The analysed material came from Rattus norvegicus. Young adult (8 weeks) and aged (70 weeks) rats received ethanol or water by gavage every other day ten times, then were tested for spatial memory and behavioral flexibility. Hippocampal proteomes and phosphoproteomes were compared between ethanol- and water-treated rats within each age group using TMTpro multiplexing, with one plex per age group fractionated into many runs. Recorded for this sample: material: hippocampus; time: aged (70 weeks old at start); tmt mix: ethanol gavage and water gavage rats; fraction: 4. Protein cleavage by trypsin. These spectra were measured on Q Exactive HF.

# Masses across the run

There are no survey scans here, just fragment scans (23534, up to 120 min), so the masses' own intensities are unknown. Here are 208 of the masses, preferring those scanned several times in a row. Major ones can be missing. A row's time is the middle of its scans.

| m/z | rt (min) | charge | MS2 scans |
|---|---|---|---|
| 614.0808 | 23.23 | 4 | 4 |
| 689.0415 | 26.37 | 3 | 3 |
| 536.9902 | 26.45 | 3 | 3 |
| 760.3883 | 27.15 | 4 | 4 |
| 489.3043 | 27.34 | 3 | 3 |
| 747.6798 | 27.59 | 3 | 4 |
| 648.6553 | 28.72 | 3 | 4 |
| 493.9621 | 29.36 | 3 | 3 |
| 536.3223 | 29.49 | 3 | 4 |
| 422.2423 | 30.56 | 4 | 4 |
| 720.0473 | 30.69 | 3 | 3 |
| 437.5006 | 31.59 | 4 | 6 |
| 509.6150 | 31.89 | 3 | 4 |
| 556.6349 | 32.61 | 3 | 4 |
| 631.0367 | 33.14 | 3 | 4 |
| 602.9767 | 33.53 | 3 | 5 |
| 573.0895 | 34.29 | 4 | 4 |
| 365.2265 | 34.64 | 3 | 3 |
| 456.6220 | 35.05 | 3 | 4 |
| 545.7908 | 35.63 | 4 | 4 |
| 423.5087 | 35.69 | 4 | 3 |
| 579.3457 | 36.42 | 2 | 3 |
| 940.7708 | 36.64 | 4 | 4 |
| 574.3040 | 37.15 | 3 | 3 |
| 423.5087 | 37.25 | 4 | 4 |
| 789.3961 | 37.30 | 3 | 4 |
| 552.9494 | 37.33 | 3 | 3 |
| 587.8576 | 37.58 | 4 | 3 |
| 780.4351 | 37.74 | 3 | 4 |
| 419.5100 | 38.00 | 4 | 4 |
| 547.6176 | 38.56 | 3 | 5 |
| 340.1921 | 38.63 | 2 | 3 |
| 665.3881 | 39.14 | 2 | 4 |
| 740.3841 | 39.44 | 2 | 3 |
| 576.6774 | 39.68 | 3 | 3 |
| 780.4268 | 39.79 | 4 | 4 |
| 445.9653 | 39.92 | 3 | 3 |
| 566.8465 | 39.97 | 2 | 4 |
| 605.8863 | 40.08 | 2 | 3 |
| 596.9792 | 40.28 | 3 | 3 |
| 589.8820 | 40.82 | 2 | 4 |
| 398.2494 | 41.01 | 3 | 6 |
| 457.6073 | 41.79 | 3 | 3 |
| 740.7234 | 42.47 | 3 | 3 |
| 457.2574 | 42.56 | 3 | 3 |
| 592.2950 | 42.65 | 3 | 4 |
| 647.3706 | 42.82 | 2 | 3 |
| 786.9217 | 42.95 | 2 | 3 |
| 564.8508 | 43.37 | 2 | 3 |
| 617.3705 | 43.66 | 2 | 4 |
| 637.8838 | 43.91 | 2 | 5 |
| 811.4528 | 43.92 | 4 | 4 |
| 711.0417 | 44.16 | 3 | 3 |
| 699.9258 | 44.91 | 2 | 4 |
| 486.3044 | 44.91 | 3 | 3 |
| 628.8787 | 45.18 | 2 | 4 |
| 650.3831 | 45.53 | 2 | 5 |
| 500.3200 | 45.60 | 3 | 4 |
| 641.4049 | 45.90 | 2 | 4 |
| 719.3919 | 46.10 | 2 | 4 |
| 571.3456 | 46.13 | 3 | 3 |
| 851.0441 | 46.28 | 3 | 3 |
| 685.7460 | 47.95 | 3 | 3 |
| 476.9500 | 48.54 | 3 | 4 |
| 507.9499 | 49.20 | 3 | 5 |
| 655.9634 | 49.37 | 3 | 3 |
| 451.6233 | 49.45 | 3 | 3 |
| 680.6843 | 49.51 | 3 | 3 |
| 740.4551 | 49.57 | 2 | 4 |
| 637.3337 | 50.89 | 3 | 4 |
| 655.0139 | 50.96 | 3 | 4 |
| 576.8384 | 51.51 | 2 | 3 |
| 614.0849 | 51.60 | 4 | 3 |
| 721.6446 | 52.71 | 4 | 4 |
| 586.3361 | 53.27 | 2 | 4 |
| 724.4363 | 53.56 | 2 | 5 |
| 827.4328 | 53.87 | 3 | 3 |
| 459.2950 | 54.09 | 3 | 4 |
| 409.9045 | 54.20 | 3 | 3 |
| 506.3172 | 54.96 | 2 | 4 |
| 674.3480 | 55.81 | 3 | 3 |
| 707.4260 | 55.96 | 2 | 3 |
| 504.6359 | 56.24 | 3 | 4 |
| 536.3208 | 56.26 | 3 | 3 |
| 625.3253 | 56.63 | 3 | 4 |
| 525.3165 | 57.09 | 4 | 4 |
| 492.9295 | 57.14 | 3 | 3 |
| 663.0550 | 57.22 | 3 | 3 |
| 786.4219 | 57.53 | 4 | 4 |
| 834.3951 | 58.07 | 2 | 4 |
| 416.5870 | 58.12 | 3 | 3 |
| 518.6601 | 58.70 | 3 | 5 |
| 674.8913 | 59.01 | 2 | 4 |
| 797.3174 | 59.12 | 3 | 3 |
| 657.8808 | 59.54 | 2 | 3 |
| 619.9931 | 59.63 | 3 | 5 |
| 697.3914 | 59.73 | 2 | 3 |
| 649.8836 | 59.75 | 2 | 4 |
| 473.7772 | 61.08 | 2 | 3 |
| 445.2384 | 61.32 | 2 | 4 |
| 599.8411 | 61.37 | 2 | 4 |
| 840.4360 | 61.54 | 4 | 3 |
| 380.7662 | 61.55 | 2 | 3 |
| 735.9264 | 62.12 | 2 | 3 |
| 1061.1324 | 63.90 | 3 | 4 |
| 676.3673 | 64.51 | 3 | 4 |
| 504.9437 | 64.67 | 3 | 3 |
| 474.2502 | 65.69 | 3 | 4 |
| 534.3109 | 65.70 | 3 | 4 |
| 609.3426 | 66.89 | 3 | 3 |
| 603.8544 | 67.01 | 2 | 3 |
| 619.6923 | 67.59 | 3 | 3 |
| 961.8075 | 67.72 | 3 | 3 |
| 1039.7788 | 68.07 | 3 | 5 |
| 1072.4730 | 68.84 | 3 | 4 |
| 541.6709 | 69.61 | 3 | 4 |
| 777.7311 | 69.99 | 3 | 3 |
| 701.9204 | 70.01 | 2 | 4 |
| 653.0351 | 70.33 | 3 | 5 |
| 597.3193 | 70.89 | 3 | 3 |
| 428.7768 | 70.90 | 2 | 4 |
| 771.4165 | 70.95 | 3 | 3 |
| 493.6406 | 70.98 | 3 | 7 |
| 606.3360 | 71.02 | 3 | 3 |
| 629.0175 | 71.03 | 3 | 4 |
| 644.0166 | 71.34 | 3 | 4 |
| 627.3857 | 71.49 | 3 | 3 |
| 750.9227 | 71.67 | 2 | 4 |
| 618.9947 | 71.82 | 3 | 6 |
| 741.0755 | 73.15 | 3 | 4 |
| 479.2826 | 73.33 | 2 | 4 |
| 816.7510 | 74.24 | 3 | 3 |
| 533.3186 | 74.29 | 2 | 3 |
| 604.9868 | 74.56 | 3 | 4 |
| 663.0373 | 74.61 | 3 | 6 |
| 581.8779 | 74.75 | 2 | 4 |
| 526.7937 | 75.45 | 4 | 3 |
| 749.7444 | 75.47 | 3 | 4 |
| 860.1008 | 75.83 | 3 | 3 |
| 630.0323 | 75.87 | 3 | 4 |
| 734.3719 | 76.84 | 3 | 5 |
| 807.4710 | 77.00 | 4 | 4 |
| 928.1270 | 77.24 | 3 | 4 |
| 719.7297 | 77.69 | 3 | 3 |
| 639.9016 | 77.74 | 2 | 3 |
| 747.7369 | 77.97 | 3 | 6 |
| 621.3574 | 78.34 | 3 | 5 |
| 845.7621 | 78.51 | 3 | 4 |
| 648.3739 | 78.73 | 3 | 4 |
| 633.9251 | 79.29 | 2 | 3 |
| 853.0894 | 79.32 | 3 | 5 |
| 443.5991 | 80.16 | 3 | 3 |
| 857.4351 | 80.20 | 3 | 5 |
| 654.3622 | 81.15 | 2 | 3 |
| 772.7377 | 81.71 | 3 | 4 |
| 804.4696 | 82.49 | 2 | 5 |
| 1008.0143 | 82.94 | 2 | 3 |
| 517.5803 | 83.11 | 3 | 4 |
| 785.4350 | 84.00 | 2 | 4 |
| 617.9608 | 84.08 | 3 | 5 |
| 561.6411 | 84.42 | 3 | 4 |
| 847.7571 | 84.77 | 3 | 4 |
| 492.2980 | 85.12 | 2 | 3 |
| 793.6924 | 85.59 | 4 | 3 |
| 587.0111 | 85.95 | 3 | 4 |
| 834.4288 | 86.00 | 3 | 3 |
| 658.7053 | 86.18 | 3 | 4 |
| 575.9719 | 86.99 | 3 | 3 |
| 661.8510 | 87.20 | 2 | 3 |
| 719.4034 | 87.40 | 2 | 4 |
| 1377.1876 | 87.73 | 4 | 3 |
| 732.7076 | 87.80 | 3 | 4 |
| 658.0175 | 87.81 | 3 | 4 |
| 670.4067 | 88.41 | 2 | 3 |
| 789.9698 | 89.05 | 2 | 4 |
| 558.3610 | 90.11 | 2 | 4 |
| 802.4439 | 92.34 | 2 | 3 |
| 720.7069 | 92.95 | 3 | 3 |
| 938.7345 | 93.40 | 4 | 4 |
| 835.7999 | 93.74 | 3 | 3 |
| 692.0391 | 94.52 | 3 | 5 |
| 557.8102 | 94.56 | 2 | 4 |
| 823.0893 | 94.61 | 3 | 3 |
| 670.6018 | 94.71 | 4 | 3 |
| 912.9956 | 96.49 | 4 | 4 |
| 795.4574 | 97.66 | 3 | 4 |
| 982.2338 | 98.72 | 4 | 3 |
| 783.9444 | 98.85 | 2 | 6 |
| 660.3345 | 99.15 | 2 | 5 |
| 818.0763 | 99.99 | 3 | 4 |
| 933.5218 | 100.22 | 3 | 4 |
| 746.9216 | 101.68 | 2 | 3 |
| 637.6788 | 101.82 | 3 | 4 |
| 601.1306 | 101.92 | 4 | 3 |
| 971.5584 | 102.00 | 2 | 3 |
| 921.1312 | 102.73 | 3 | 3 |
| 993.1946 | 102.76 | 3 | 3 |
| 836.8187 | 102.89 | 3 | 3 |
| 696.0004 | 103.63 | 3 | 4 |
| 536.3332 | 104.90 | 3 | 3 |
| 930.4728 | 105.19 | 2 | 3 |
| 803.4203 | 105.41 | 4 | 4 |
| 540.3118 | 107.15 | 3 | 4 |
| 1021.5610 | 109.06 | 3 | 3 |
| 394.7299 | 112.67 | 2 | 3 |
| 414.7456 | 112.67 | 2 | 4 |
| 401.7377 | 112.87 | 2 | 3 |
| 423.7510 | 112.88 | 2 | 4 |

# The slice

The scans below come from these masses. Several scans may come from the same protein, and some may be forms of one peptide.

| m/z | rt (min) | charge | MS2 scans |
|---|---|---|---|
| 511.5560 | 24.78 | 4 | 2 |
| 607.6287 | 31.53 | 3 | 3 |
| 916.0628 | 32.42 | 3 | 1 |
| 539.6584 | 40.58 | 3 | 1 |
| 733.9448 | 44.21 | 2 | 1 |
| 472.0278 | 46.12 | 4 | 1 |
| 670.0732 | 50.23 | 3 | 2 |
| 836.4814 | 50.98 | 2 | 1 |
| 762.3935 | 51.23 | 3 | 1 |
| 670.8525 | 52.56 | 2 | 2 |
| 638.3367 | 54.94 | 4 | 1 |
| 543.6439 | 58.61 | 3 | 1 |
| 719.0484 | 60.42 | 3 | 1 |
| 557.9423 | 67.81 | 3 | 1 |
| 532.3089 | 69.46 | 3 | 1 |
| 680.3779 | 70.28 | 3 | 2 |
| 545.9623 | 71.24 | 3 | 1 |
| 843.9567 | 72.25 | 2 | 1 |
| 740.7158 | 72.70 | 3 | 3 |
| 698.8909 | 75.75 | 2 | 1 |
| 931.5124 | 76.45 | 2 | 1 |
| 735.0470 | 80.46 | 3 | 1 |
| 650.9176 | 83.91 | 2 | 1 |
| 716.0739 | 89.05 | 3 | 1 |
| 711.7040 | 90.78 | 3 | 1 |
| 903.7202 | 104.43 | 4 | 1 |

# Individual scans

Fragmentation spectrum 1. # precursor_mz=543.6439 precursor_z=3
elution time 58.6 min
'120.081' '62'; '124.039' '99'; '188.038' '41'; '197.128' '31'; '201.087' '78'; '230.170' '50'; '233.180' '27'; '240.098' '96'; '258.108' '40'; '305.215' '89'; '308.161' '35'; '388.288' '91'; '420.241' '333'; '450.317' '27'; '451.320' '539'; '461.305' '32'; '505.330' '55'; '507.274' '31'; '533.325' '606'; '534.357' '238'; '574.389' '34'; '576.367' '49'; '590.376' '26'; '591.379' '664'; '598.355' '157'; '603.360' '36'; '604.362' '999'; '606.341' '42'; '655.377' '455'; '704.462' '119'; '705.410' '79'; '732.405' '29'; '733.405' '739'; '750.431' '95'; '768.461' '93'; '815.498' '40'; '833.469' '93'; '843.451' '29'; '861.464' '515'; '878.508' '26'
Shortlist: {"[+304.2071]-DIAEQLGM[+15.9949]K[+304.2071]": 0.99}
Matched peaks: {"604.36": "b3", "733.41": "b4", "591.38": "y3-CH4SO", "533.33": "b2", "451.32": "y1", "861.46": "b5", "655.38": "y3", "420.24": "b1", "534.36": "y2-CH4SO", "598.36": "y2", "704.46": "y4-CH4SO", "240.10": "int EQ-H2O", "768.46": "y4", "833.47": "a5", "305.22": "tag ion", "705.41": "a4", "201.09": "int AE", "505.33": "a2", "576.37": "a3", "258.11": "int EQ", "843.45": "b5-H2O"}

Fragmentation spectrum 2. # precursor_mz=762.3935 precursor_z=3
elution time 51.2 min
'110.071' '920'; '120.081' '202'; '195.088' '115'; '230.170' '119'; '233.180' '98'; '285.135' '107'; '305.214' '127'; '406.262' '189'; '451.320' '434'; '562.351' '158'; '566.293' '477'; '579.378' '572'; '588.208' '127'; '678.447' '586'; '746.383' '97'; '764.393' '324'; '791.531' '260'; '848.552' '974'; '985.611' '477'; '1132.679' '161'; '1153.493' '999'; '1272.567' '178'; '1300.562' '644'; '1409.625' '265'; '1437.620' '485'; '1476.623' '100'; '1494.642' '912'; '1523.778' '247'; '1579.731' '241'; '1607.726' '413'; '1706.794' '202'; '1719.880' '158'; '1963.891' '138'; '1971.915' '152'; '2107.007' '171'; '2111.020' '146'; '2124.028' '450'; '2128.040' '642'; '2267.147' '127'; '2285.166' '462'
Shortlist: {"[+304.2071]-TC[+57.0215]PTC[+57.0215]NDFHGLVQK[+304.2071]": 0.99}
Matched peaks: {"1153.49": "b7", "848.55": "y5", "110.07": "imm(H)", "1494.64": "b10", "1300.56": "b8", "678.45": "y3", "579.38": "y2", "1437.62": "b9", "566.29": "b2", "985.61": "y6", "2285.17": "parent", "451.32": "y1", "1607.73": "b11", "764.39": "b4", "1409.63": "a9", "791.53": "y4", "1579.73": "a11", "120.08": "imm(F)", "1706.79": "b12", "406.26": "b1", "1272.57": "a8", "1132.68": "y7", "1719.88": "y12", "562.35": "y2-NH3", "588.21": "int PTC[+57.0215]ND", "305.21": "tag ion", "195.09": "int HG", "285.14": "int FH", "1476.62": "b10-H2O", "746.38": "b4-H2O"}

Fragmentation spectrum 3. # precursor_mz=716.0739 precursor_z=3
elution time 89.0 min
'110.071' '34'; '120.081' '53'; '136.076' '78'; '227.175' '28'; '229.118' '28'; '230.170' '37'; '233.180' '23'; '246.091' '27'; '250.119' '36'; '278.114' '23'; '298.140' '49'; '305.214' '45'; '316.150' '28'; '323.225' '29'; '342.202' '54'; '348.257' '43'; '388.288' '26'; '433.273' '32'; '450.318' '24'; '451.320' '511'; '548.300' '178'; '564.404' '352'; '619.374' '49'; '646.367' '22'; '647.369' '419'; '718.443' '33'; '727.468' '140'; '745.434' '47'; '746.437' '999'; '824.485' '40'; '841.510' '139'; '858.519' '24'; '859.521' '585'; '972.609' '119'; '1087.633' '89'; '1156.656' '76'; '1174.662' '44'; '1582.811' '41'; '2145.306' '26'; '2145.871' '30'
Shortlist: {"[+304.2071]-QDVVILDSMNYIK[+304.2071]": 0.99}
Matched peaks: {"746.44": "b4", "859.52": "b5", "451.32": "y1", "647.37": "b3", "564.40": "y2", "548.30": "b2", "727.47": "y3", "841.51": "y4", "972.61": "b6", "1087.63": "b7", "136.08": "imm(Y)", "1156.66": "b8-H2O", "342.20": "int ILD", "619.37": "a3", "298.14": "int LDS-H2O", "305.21": "tag ion", "1174.66": "b8", "1582.81": "b11", "824.49": "y4-NH3", "250.12": "int NY-CO", "718.44": "a4", "433.27": "b1", "227.18": "int IL", "316.15": "int LDS", "229.12": "int LD", "246.09": "int MN", "278.11": "int NY"}

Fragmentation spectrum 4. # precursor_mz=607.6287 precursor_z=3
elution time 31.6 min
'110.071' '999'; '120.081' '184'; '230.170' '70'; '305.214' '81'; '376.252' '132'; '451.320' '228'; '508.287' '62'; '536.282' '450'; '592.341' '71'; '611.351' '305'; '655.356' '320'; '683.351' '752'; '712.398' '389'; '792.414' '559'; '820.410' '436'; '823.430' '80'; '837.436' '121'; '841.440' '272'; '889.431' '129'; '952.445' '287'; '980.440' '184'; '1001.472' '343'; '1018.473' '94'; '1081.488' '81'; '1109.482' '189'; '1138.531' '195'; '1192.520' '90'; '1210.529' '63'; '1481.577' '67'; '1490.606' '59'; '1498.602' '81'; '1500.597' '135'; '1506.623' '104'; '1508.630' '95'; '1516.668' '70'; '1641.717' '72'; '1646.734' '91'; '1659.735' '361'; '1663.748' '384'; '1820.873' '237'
Shortlist: {"[+304.2071]-AC[+57.0215]FHC[+57.0215]ETC[+57.0215]K[+304.2071]": 0.99}
Matched peaks: {"110.07": "imm(H)", "683.35": "b3", "792.41": "a4", "536.28": "b2", "820.41": "b4", "712.40": "y3", "1001.47": "y5", "655.36": "a3", "611.35": "y2", "952.45": "a5", "841.44": "y4", "1820.87": "parent", "451.32": "y1", "1138.53": "y6", "1109.48": "b6", "980.44": "b5", "120.08": "imm(F)", "376.25": "b1", "1192.52": "b7-H2O", "305.21": "tag ion", "1081.49": "a6", "823.43": "y4-H2O", "1210.53": "b7", "508.29": "a2"}

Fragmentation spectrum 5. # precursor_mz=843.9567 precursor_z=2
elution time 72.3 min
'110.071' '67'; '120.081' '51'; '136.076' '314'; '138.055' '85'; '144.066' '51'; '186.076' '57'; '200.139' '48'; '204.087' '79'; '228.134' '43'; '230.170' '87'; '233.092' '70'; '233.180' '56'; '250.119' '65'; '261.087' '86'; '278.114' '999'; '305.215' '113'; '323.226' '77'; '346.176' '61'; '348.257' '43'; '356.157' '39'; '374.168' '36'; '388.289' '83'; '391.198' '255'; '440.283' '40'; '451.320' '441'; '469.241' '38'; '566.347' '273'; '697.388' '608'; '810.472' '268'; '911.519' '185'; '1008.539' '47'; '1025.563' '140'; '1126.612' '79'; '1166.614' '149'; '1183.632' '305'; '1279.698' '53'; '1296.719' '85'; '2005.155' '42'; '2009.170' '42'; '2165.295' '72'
Shortlist: {"YNILGTNTIMDK[+304.2071]": 0.99}
Matched peaks: {"278.11": "b2", "697.39": "y3", "451.32": "y1", "136.08": "imm(Y)", "1183.63": "y8", "566.35": "y2", "810.47": "y4", "391.20": "b3", "911.52": "y5", "1166.61": "y8-NH3", "1025.56": "y6", "305.22": "tag ion", "261.09": "b2-NH3", "1296.72": "y9", "1126.61": "y7", "250.12": "a2", "1279.70": "y9-NH3", "200.14": "int NI-CO", "1008.54": "y6-NH3", "228.13": "int NI", "374.17": "b3-NH3"}

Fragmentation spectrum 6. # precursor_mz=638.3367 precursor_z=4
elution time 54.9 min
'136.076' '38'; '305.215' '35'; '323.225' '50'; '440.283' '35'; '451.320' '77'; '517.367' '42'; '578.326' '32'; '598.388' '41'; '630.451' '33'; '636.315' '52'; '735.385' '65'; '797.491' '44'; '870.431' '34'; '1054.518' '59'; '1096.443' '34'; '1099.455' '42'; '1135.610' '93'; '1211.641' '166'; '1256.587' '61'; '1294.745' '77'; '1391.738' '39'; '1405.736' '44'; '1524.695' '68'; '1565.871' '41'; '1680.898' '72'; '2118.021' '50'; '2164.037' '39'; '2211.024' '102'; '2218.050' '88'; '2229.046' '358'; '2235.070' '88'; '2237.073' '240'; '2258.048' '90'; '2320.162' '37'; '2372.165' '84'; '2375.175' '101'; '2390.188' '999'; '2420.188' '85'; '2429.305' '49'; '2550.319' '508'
Shortlist: {"[+304.2071]-WSYEDRDERPLSNFK[+304.2071]": 0.90}
Matched peaks: {"2550.32": "parent", "451.32": "y1", "1294.75": "y8", "1680.90": "y11", "1524.70": "b9-NH3", "1256.59": "b7", "1565.87": "y10", "598.39": "y2", "136.08": "imm(Y)", "305.22": "tag ion", "870.43": "b4", "578.33": "b2"}

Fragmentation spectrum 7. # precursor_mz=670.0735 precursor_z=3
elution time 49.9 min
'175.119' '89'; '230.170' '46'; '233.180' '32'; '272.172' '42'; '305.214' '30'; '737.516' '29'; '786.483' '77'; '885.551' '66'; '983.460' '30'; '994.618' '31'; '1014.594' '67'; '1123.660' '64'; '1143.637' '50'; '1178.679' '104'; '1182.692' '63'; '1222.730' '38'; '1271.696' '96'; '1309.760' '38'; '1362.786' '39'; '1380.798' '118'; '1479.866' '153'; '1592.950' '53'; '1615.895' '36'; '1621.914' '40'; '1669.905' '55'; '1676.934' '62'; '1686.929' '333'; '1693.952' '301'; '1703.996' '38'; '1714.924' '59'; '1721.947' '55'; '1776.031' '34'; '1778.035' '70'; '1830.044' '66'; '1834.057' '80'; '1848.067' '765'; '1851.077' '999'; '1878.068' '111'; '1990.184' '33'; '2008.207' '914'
Shortlist: {"[+304.2071]-K[+304.2071]QEEVSAVIIQR": 0.85, "[+304.2071]-K[+304.2071]QEEVSAIVIQR": 0.15}
More than one sequence is compatible with the scan.
Matched peaks, assuming the first: {"2008.21": "parent", "1479.87": "b8", "1380.80": "b7", "1271.70": "y11", "175.12": "y1", "786.48": "y7", "1014.59": "y9", "885.55": "y8", "1123.66": "b4", "1592.95": "b9", "1143.64": "y10", "1362.79": "b7-H2O", "1309.76": "b6", "1222.73": "b5", "994.62": "b3", "305.21": "tag ion", "737.52": "b1"}

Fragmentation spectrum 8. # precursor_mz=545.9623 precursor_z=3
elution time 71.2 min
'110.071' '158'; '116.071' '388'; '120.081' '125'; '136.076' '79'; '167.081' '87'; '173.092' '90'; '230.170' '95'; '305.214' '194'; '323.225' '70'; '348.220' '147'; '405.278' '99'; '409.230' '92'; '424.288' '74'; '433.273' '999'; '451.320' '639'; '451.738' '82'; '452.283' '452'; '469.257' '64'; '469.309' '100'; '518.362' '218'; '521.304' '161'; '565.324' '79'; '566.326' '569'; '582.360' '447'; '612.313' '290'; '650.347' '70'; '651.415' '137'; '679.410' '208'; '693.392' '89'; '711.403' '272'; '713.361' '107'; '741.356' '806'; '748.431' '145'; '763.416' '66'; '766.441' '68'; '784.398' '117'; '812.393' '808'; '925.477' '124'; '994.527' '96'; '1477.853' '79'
Shortlist: {"[+304.2071]-FC[+57.0215]EALEMK[+304.2071]": 0.99}
Matched peaks: {"812.39": "b4", "741.36": "b3", "451.32": "y1", "452.28": "b1", "582.36": "y2", "612.31": "b2", "711.40": "y3", "305.21": "tag ion", "120.08": "imm(F)", "925.48": "b5", "784.40": "a4", "713.36": "a3", "693.39": "y3-H2O", "424.29": "a1"}

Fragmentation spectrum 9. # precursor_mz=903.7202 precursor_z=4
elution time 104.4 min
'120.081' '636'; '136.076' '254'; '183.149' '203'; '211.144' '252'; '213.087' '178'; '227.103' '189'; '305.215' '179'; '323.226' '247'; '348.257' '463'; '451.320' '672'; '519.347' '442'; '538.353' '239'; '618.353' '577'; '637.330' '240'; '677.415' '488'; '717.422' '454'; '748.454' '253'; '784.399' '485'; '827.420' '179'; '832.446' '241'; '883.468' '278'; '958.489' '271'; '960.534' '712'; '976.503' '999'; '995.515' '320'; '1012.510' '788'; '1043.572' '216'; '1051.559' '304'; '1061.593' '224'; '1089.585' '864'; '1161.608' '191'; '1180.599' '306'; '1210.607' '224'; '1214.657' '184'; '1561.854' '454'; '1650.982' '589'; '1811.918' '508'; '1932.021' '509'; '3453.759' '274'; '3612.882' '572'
Shortlist: {"[+304.2071]-TAC[+57.0215]FVEPAPDVVAVLDSVVQGTGPAC[+57.0215]ESK[+304.2071]": 0.90}
Matched peaks: {"1012.51": "b6", "451.32": "y1", "120.08": "imm(F)", "784.40": "b4", "995.52": "y6", "1180.60": "b8", "883.47": "b5", "637.33": "b3", "538.35": "y2", "1210.61": "y9", "827.42": "y4", "305.22": "tag ion"}

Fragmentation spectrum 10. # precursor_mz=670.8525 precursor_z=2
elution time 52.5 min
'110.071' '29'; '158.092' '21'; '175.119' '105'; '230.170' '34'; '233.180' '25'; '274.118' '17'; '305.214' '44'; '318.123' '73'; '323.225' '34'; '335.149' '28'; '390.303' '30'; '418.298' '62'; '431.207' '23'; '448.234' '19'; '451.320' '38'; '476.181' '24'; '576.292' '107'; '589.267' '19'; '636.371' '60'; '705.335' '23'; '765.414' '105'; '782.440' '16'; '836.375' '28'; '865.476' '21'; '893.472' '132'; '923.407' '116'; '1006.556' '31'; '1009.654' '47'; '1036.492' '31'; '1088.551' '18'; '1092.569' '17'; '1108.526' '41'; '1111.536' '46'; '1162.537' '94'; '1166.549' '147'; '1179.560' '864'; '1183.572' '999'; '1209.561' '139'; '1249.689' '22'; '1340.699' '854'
Shortlist: {"[+304.2071]-LSMEQIC[+57.0215]R": 0.99}
Matched peaks: {"1340.70": "parent", "893.47": "b5", "923.41": "y7", "576.29": "y4", "765.41": "b4", "175.12": "y1", "318.12": "y2-NH3", "418.30": "b1", "636.37": "b3", "305.21": "tag ion", "1006.56": "b6", "390.30": "a1", "836.38": "y6", "335.15": "y2", "476.18": "int SMEQ", "431.21": "y3-NH3", "705.34": "y5", "158.09": "y1-NH3", "865.48": "a5", "448.23": "y3"}

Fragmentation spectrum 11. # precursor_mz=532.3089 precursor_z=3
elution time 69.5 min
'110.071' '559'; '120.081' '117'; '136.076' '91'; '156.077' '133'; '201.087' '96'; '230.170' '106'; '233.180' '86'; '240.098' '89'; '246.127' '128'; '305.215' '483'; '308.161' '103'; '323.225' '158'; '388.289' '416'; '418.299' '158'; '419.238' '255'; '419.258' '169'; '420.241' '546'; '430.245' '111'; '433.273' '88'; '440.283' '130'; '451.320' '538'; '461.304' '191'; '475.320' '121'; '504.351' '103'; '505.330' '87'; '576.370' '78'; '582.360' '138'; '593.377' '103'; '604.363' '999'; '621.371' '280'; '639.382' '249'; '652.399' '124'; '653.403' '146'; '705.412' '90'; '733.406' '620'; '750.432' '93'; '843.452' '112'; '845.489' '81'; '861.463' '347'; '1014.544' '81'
Shortlist: unassigned

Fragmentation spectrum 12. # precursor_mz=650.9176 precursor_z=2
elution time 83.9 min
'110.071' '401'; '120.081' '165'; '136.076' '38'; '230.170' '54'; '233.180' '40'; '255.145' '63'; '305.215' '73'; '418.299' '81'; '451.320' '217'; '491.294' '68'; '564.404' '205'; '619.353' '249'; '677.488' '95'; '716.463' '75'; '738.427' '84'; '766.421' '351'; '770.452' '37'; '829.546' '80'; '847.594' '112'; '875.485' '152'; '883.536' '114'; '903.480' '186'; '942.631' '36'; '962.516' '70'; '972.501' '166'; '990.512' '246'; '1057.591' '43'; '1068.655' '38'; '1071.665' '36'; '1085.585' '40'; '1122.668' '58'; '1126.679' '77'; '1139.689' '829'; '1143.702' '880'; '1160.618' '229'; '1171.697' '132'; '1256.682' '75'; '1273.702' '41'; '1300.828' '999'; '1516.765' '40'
Shortlist: {"[+304.2071]-ILQGLLSPR": 0.90}
Matched peaks: {"1300.83": "parent", "883.54": "y8", "418.30": "b1", "829.55": "b5", "716.46": "b4", "305.22": "tag ion", "255.15": "y2-NH3", "770.45": "y7", "942.63": "b6"}

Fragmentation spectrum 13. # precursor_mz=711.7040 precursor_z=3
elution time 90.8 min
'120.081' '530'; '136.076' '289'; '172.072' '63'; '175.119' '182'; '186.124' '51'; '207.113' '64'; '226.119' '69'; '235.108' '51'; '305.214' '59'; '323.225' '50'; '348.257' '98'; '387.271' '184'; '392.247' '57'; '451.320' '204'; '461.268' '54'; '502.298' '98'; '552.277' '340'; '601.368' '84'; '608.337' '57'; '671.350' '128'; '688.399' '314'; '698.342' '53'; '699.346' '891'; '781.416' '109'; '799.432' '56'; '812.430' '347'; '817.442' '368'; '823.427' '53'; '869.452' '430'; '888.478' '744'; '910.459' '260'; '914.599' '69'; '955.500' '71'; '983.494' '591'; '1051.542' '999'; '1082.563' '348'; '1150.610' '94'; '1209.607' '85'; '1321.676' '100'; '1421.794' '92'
Shortlist: {"[+304.2071]-SC[+57.0215]FLGNVYAESVDVIR": 0.50, "[+304.2071]-SC[+57.0215]FLGNVYAESVDVLR": 0.50}
I/L variants: identical fragment masses.
Matched peaks, assuming the first: {"1051.54": "y9", "699.35": "b3", "888.48": "y8", "983.49": "b6", "120.08": "imm(F)", "869.45": "b5", "817.44": "y7", "1082.56": "b7", "812.43": "b4", "552.28": "b2", "688.40": "y6", "136.08": "imm(Y)", "387.27": "y3", "175.12": "y1", "671.35": "a3", "1321.68": "y12", "502.30": "y4", "1150.61": "y10", "601.37": "y5", "955.50": "a6", "207.11": "int YA-CO", "172.07": "int GN", "305.21": "tag ion", "392.25": "b1", "799.43": "y7-H2O", "235.11": "int YA"}

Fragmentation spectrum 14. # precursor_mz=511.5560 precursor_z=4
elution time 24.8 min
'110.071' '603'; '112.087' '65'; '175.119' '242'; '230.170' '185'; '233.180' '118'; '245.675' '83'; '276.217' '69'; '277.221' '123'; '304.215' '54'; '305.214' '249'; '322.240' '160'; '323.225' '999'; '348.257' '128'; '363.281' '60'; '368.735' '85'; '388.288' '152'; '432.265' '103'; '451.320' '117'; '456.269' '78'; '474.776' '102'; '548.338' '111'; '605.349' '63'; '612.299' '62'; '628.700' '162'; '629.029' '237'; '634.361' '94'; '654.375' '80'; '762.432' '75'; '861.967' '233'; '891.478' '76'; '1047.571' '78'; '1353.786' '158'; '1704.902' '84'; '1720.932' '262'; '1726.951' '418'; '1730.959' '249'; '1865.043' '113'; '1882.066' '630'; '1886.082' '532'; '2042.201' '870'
Shortlist: {"[+304.2071]-TK[+304.2071]QEPDEK[+304.2071]R": 0.75}
Matched peaks: {"305.21": "tag ion", "175.12": "y1", "548.34": "b4^2", "474.78": "y5^2", "368.74": "y3^2", "654.38": "b6^2", "112.09": "imm(R-NH3)", "304.22": "y2^2"}

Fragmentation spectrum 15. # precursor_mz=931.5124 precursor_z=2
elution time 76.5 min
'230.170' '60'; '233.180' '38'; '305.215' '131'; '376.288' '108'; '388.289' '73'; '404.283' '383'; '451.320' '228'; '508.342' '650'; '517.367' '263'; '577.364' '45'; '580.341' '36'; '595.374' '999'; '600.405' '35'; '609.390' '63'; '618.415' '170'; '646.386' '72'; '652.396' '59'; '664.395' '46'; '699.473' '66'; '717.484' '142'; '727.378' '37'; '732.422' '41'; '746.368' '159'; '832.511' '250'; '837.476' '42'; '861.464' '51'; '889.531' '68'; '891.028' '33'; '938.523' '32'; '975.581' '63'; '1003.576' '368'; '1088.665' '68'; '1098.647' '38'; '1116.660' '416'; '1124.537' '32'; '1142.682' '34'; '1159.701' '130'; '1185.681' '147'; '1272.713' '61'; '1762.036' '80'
Shortlist: {"[+304.2071]-VITVDGNIC[+47.9847]SGK[+304.2071]": 0.90}
Matched peaks: {"595.37": "y3", "508.34": "y2", "1116.66": "b8", "404.28": "b1", "1003.58": "b7", "517.37": "b2", "832.51": "b5", "451.32": "y1", "618.42": "b3", "746.37": "y4", "717.48": "b4", "305.22": "tag ion", "376.29": "a1", "1088.67": "a8", "889.53": "b6", "699.47": "b4-H2O", "975.58": "a7", "577.36": "y3-H2O", "1098.65": "b8-H2O", "600.41": "b3-H2O"}

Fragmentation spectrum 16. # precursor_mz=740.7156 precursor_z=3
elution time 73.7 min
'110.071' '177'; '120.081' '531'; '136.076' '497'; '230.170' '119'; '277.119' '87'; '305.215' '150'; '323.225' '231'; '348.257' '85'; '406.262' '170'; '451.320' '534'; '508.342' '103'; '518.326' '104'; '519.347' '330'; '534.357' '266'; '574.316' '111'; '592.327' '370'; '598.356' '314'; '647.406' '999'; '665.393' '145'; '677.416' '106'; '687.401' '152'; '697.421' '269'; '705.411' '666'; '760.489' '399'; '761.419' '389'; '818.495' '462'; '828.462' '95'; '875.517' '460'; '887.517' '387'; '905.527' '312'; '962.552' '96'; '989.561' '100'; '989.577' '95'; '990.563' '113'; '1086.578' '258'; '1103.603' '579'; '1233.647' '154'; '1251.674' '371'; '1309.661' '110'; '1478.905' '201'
Shortlist: {"[+304.2071]-EASILSYDGSMYM[+15.9949]K[+304.2071] via the M+1 peak": 0.99}
Matched peaks: {"705.41": "b4", "451.32": "y1", "136.08": "imm(Y)", "818.50": "b5", "761.42": "y3", "887.52": "b6-H2O", "592.33": "b3", "598.36": "y2", "905.53": "b6", "697.42": "y3-CH4SO", "534.36": "y2-CH4SO", "406.26": "a1", "687.40": "b4-H2O", "305.22": "tag ion", "574.32": "b3-H2O", "1309.66": "b10-H2O", "677.42": "a4", "828.46": "y4-CH4SO"}

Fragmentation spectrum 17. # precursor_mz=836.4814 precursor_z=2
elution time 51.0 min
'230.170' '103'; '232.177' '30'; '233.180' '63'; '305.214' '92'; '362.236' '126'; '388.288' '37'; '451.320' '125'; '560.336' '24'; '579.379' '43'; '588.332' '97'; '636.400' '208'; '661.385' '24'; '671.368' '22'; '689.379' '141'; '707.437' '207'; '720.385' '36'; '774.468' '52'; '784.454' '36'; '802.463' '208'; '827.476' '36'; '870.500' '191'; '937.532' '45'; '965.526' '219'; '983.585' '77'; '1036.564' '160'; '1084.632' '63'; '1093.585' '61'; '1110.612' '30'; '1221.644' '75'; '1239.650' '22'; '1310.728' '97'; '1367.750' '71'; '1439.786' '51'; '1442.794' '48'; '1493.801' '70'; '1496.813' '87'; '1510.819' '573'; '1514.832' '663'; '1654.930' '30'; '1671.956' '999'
Shortlist: {"[+304.2071]-GPETLYAGQK[+304.2071]": 0.99}
Matched peaks: {"1671.96": "parent", "965.53": "b6", "636.40": "y3", "802.46": "b5", "707.44": "y4", "870.50": "y5", "1036.56": "b7", "689.38": "b4", "362.24": "b1", "451.32": "y1", "1310.73": "y9", "588.33": "b3", "305.21": "tag ion", "983.59": "y6", "1221.64": "b9", "1084.63": "y7", "1093.59": "b8", "774.47": "a5", "937.53": "a6", "579.38": "y2", "827.48": "parent-H2O^2", "784.45": "b5-H2O", "560.34": "a3", "661.39": "a4", "671.37": "b4-H2O"}

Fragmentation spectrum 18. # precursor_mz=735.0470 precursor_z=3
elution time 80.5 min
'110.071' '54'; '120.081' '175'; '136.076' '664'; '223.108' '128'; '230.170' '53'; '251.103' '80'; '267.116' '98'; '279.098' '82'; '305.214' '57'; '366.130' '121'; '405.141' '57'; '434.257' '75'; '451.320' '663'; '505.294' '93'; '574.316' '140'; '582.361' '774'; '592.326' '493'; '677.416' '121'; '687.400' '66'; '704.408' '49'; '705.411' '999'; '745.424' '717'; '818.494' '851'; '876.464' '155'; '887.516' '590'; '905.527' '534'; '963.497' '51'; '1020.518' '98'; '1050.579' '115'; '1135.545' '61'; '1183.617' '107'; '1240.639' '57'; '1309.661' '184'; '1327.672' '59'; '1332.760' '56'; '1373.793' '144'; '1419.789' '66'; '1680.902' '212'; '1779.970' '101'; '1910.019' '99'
Shortlist: {"[+304.2071]-EASILSYDGSMYMK[+304.2071]": 0.99}
Matched peaks: {"705.41": "b4", "818.49": "b5", "582.36": "y2", "745.42": "y3", "136.08": "imm(Y)", "451.32": "y1", "887.52": "b6-H2O", "905.53": "b6", "592.33": "b3", "1309.66": "b10-H2O", "876.46": "y4", "574.32": "b3-H2O", "223.11": "int SY-CO", "677.42": "a4", "366.13": "int SYD", "1050.58": "b7-H2O", "1183.62": "b8", "1020.52": "y6", "505.29": "b2", "279.10": "int YD", "251.10": "int SY", "434.26": "b1", "687.40": "b4-H2O", "1135.55": "y7", "1327.67": "b10", "305.21": "tag ion", "1240.64": "b9", "963.50": "y5"}

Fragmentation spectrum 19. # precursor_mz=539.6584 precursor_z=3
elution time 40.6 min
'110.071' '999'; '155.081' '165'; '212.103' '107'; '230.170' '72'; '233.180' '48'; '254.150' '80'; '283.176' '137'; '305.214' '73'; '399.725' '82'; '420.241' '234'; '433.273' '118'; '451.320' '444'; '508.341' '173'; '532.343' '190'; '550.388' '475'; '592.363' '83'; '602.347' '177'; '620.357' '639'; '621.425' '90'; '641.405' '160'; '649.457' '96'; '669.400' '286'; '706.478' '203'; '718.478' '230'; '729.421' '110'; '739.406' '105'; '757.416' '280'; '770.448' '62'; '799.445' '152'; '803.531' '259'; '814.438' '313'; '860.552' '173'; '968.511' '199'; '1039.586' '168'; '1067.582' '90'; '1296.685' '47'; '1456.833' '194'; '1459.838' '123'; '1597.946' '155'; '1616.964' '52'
Shortlist: {"[+304.2071]-DLSHGPGVVK[+304.2071]": 0.99}
Matched peaks: {"110.07": "imm(H)", "620.36": "b3", "550.39": "y2", "451.32": "y1", "814.44": "b5", "757.42": "b4", "803.53": "y5", "420.24": "b1", "706.48": "y4", "968.51": "b7", "602.35": "b3-H2O", "860.55": "y6", "1039.59": "a8", "155.08": "int GP", "729.42": "a4", "212.10": "int GPG", "739.41": "b4-H2O", "649.46": "y3", "1067.58": "b8", "592.36": "a3", "254.15": "int PGV", "305.21": "tag ion", "1616.96": "parent"}

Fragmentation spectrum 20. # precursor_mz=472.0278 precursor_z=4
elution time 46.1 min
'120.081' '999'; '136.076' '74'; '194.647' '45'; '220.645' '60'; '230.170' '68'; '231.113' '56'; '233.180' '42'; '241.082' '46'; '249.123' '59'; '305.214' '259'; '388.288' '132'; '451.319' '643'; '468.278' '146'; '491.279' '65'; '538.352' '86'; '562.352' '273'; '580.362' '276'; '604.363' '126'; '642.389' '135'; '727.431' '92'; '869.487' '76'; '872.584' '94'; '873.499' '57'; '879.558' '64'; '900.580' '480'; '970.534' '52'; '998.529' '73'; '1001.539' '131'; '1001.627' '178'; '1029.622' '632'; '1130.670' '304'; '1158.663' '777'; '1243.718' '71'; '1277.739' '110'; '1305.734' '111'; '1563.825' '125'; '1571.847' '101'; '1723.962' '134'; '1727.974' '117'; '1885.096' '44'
Shortlist: {"[+304.2071]-YK[+304.2071]EEFEK[+304.2071]": 0.99}
Matched peaks: {"120.08": "imm(F)", "1158.66": "b4", "451.32": "y1", "1029.62": "b3", "900.58": "b2", "1130.67": "a4", "580.36": "y2", "562.35": "y2-H2O", "305.21": "tag ion", "1001.63": "a3", "468.28": "b1", "1305.73": "b5", "1277.74": "a5", "872.58": "a2", "727.43": "y3", "136.08": "imm(Y)", "1885.10": "parent"}

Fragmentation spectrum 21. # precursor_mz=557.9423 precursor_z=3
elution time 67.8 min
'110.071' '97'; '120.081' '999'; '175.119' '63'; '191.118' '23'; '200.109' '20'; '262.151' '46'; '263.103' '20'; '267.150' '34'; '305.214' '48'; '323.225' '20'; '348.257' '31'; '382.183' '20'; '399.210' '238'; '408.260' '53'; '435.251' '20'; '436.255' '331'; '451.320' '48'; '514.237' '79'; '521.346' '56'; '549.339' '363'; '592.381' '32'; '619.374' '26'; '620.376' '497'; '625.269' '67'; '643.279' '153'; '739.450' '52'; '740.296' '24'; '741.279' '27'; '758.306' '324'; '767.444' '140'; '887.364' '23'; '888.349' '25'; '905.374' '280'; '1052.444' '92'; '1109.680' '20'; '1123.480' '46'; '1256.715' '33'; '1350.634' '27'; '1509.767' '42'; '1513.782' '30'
Shortlist: {"[+304.2071]-MIAFFDEDHSR": 0.99}
Matched peaks: {"120.08": "imm(F)", "620.38": "b3", "549.34": "b2", "436.26": "b1", "758.31": "y6", "905.37": "y7", "399.21": "y3", "643.28": "y5", "767.44": "b4", "110.07": "imm(H)", "1052.44": "y8", "514.24": "y4", "625.27": "y5-H2O", "175.12": "y1", "521.35": "a2", "408.26": "a1", "739.45": "a4", "305.21": "tag ion", "262.15": "y2", "1123.48": "y9", "592.38": "a3", "741.28": "y6-NH3", "888.35": "y7-NH3", "740.30": "y6-H2O", "887.36": "y7-H2O", "200.11": "y3^2", "382.18": "y3-NH3", "263.10": "int FD"}

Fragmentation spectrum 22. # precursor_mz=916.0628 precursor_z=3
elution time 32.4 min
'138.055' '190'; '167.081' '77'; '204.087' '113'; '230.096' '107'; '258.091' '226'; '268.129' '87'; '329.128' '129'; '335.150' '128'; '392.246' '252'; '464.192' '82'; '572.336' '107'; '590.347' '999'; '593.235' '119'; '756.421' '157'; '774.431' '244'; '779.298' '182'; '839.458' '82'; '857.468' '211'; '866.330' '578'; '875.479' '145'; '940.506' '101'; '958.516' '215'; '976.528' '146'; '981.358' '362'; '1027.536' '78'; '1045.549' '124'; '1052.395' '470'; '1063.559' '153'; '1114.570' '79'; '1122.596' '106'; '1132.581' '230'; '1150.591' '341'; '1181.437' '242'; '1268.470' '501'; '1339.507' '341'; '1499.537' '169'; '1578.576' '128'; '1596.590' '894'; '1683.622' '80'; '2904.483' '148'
Shortlist: {"[+304.2071]-SPTPSTTSSPC[+57.0215]ASEADSGEEEC[+57.0215]R": 0.99}
Matched peaks: {"590.35": "b3", "1596.59": "y14", "866.33": "y7", "1268.47": "y11", "1052.40": "y9", "981.36": "y8", "1150.59": "b9", "1339.51": "y12", "392.25": "b1", "774.43": "b5", "1181.44": "y10", "1132.58": "b9-H2O", "258.09": "int PC[+57.0215]", "958.52": "b7-H2O", "857.47": "b6-H2O", "779.30": "y6", "1499.54": "y13", "756.42": "b5-H2O", "1063.56": "b8", "976.53": "b7", "875.48": "b6", "329.13": "int PC[+57.0215]A", "335.15": "y2", "1578.58": "y14-H2O", "1045.55": "b8-H2O", "593.24": "y4", "230.10": "int PC[+57.0215]-CO", "572.34": "b3-H2O", "1122.60": "a9", "464.19": "y3", "1683.62": "y15"}

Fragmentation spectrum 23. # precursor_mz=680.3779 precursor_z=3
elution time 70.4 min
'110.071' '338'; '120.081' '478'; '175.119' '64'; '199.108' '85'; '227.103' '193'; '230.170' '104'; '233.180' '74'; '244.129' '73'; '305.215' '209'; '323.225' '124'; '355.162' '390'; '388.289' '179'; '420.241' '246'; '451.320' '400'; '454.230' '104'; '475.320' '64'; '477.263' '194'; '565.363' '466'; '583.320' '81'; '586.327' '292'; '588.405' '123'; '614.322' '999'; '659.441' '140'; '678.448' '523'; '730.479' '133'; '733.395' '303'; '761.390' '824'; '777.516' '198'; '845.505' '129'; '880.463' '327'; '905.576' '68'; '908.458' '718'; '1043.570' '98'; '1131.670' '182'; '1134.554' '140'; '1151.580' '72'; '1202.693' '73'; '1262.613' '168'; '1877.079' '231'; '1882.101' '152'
Shortlist: {"[+304.2071]-N[+0.9840]GHFFPEQVLNK[+304.2071]": 0.99}
Matched peaks: {"614.32": "b3", "761.39": "b4", "908.46": "b5", "678.45": "y3", "120.08": "imm(F)", "565.36": "y2", "451.32": "y1", "355.16": "int PEQ", "110.07": "imm(H)", "880.46": "a5", "733.40": "a4", "586.33": "a3", "420.24": "b1", "305.22": "tag ion", "777.52": "y4", "477.26": "b2", "227.10": "int PE", "1131.67": "y7", "1262.61": "b8", "1134.55": "b7", "454.23": "int PEQV", "199.11": "int PE-CO", "905.58": "y5"}

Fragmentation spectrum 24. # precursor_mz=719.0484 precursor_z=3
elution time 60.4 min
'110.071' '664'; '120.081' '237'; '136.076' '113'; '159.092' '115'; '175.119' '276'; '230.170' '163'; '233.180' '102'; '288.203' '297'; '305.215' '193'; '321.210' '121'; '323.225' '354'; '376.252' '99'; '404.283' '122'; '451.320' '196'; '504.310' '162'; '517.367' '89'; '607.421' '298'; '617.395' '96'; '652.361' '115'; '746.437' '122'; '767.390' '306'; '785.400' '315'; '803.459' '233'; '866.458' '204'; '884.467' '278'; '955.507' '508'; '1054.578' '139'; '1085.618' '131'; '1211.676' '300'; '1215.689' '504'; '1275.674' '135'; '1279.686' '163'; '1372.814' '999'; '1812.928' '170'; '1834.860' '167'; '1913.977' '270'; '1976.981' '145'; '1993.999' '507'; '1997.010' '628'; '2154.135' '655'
Shortlist: {"[+304.2071]-FEATWETTYDK[+304.2071]R": 0.90}
Matched peaks: {"607.42": "y2", "175.12": "y1", "120.08": "imm(F)", "305.22": "tag ion", "652.36": "b3", "159.09": "imm(W)", "136.08": "imm(Y)"}

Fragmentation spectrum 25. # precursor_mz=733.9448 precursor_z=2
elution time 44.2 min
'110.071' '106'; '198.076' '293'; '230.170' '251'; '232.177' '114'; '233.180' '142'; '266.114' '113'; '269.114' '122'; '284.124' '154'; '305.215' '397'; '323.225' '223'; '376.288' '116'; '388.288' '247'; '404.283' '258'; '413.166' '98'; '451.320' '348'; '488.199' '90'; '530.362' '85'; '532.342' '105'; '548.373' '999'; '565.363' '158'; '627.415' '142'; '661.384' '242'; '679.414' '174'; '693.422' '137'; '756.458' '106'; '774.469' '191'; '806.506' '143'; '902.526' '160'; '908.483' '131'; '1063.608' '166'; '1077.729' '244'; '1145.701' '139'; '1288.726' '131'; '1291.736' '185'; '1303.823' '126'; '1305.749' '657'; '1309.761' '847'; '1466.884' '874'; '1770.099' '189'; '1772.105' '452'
Shortlist: {"[+304.2071]-VQEIQNK[+304.2071]": 0.90, "[+304.2071]-VQELQNK[+304.2071]": 0.10}
I/L variants: identical fragment masses.
Matched peaks, assuming the first: {"1466.88": "parent", "305.22": "tag ion", "451.32": "y1", "404.28": "b1", "661.38": "b3", "774.47": "b4", "1063.61": "y6", "902.53": "b5", "565.36": "y2", "806.51": "y4", "693.42": "y3", "376.29": "a1", "756.46": "b4-H2O", "532.34": "b2"}

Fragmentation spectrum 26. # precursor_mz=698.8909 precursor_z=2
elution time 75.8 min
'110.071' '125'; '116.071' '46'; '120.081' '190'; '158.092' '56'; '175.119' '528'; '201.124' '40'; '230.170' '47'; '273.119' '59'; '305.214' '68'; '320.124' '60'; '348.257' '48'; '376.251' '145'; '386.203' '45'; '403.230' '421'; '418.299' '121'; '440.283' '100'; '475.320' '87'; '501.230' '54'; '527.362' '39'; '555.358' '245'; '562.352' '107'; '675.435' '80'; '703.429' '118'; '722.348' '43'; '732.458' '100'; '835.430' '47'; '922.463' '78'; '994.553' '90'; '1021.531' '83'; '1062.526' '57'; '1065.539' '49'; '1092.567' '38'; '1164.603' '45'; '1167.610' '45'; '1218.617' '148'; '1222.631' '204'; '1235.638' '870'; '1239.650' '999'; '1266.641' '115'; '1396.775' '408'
Shortlist: {"[+304.2071]-AVSLGFDLDR": 0.99}
Matched peaks: {"175.12": "y1", "403.23": "y3", "1396.78": "parent", "120.08": "imm(F)", "376.25": "b1", "562.35": "b3", "732.46": "b5", "994.55": "b7", "475.32": "b2", "1021.53": "y9", "675.44": "b4", "922.46": "y8", "305.21": "tag ion", "320.12": "int GFD", "273.12": "y2-NH3", "158.09": "y1-NH3", "501.23": "y4-NH3", "348.26": "a1", "835.43": "y7", "386.20": "y3-NH3", "722.35": "y6"}

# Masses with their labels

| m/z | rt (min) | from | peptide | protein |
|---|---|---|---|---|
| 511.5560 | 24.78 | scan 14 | [+304.2071]-TK[+304.2071]QEPDEK[+304.2071]R (uncertain) | Pik3r4, if the peptide is right |
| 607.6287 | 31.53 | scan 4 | [+304.2071]-AC[+57.0215]FHC[+57.0215]ETC[+57.0215]K[+304.2071] | Lasp1 |
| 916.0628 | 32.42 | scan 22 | [+304.2071]-SPTPSTTSSPC[+57.0215]ASEADSGEEEC[+57.0215]R | Ssh2 |
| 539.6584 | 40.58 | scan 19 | [+304.2071]-DLSHGPGVVK[+304.2071] | Ssh2 |
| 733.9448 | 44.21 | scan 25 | [+304.2071]-VQEIQNK[+304.2071] | Pik3r4 (or a close relative) |
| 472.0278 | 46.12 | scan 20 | [+304.2071]-YK[+304.2071]EEFEK[+304.2071] | Lasp1 |
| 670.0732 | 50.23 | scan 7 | [+304.2071]-K[+304.2071]QEEVSAVIIQR | Scn1a |
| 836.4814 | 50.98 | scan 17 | [+304.2071]-GPETLYAGQK[+304.2071] | Nrxn3 |
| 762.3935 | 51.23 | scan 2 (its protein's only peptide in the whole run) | [+304.2071]-TC[+57.0215]PTC[+57.0215]NDFHGLVQK[+304.2071] | Nell2 (rests on one peptide) |
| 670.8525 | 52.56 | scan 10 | [+304.2071]-LSMEQIC[+57.0215]R | Sik3 |
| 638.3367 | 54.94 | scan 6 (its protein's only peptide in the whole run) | [+304.2071]-WSYEDRDERPLSNFK[+304.2071] | Mms19 (rests on one peptide) |
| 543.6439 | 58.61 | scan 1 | [+304.2071]-DIAEQLGM[+15.9949]K[+304.2071] | Ndufa10 |
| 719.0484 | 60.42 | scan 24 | [+304.2071]-FEATWETTYDK[+304.2071]R | Adgrl2 |
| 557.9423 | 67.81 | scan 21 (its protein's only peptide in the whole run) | [+304.2071]-MIAFFDEDHSR | Cep170 (rests on one peptide) |
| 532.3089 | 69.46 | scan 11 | unknown | - |
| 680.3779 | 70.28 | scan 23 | [+304.2071]-N[+0.9840]GHFFPEQVLNK[+304.2071] | Pik3r4 |
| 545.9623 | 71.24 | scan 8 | [+304.2071]-FC[+57.0215]EALEMK[+304.2071] | Adgrl2 |
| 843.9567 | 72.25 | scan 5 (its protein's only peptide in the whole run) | YNILGTNTIMDK[+304.2071] | Hnrnpu (rests on one peptide) |
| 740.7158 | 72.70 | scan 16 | [+304.2071]-EASILSYDGSMYM[+15.9949]K[+304.2071] via the M+1 peak | Nrxn3 |
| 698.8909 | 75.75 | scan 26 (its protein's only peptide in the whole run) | [+304.2071]-AVSLGFDLDR | Porcn (rests on one peptide) |
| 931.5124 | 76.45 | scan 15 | [+304.2071]-VITVDGNIC[+47.9847]SGK[+304.2071] | Ndufa10 |
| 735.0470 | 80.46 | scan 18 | [+304.2071]-EASILSYDGSMYMK[+304.2071] | Nrxn3 |
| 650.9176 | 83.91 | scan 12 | [+304.2071]-ILQGLLSPR | Sik3 |
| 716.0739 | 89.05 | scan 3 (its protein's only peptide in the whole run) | [+304.2071]-QDVVILDSMNYIK[+304.2071] | Kti12 (rests on one peptide) |
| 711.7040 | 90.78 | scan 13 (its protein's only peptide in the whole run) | [+304.2071]-SC[+57.0215]FLGNVYAESVDVIR (I or L uncertain) | Phaf1 (rests on one peptide) |
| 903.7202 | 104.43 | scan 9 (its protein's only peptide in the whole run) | [+304.2071]-TAC[+57.0215]FVEPAPDVVAVLDSVVQGTGPAC[+57.0215]ESK[+304.2071] | Plxnd1 (rests on one peptide) |

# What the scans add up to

- Scans 1 and 15: 2 peptides of NADH dehydrogenase [ubiquinone] 1 alpha subcomplex subunit 10, mitochondrial (Ndufa10, Q561S0). These scans cover residues 59-70 and 76-84 of its 355 residues.
- Scans 4 and 20: 2 peptides of LIM and SH3 domain protein 1 (Lasp1, Q99MZ8). These scans cover residues 28-36 and 86-92 of its 263 residues.
- Scans 8 and 24: 2 peptides of Adhesion G protein-coupled receptor L2 (Adgrl2, O88923). These scans cover residues 302-313 and 472-479 of its 1487 residues.
- Scans 10 and 12: 2 peptides of Serine/threonine-protein kinase SIK3 (Sik3, M0RD40). These scans cover residues 306-313 and 1015-1023 of its 1369 residues.
- Scans 16, 17 and 18: 2 peptides of Neurexin-3 (Nrxn3, Q07310). These scans cover residues 686-699 and 765-774 of its 1578 residues.
- Scans 19 and 22: 2 peptides of protein-serine/threonine phosphatase (Ssh2, A0ABK0LZ34). These scans cover residues 9-31 and 1223-1232 of its 1423 residues.
- Scans 23 and 25: 2 peptides of Phosphoinositide 3-kinase regulatory subunit 4 (Pik3r4, P0C0R5). These scans cover residues 269-280 and 1301-1307 of its 1358 residues. 1 of the peptides could also come from a close relative. Scan 14 may belong here too.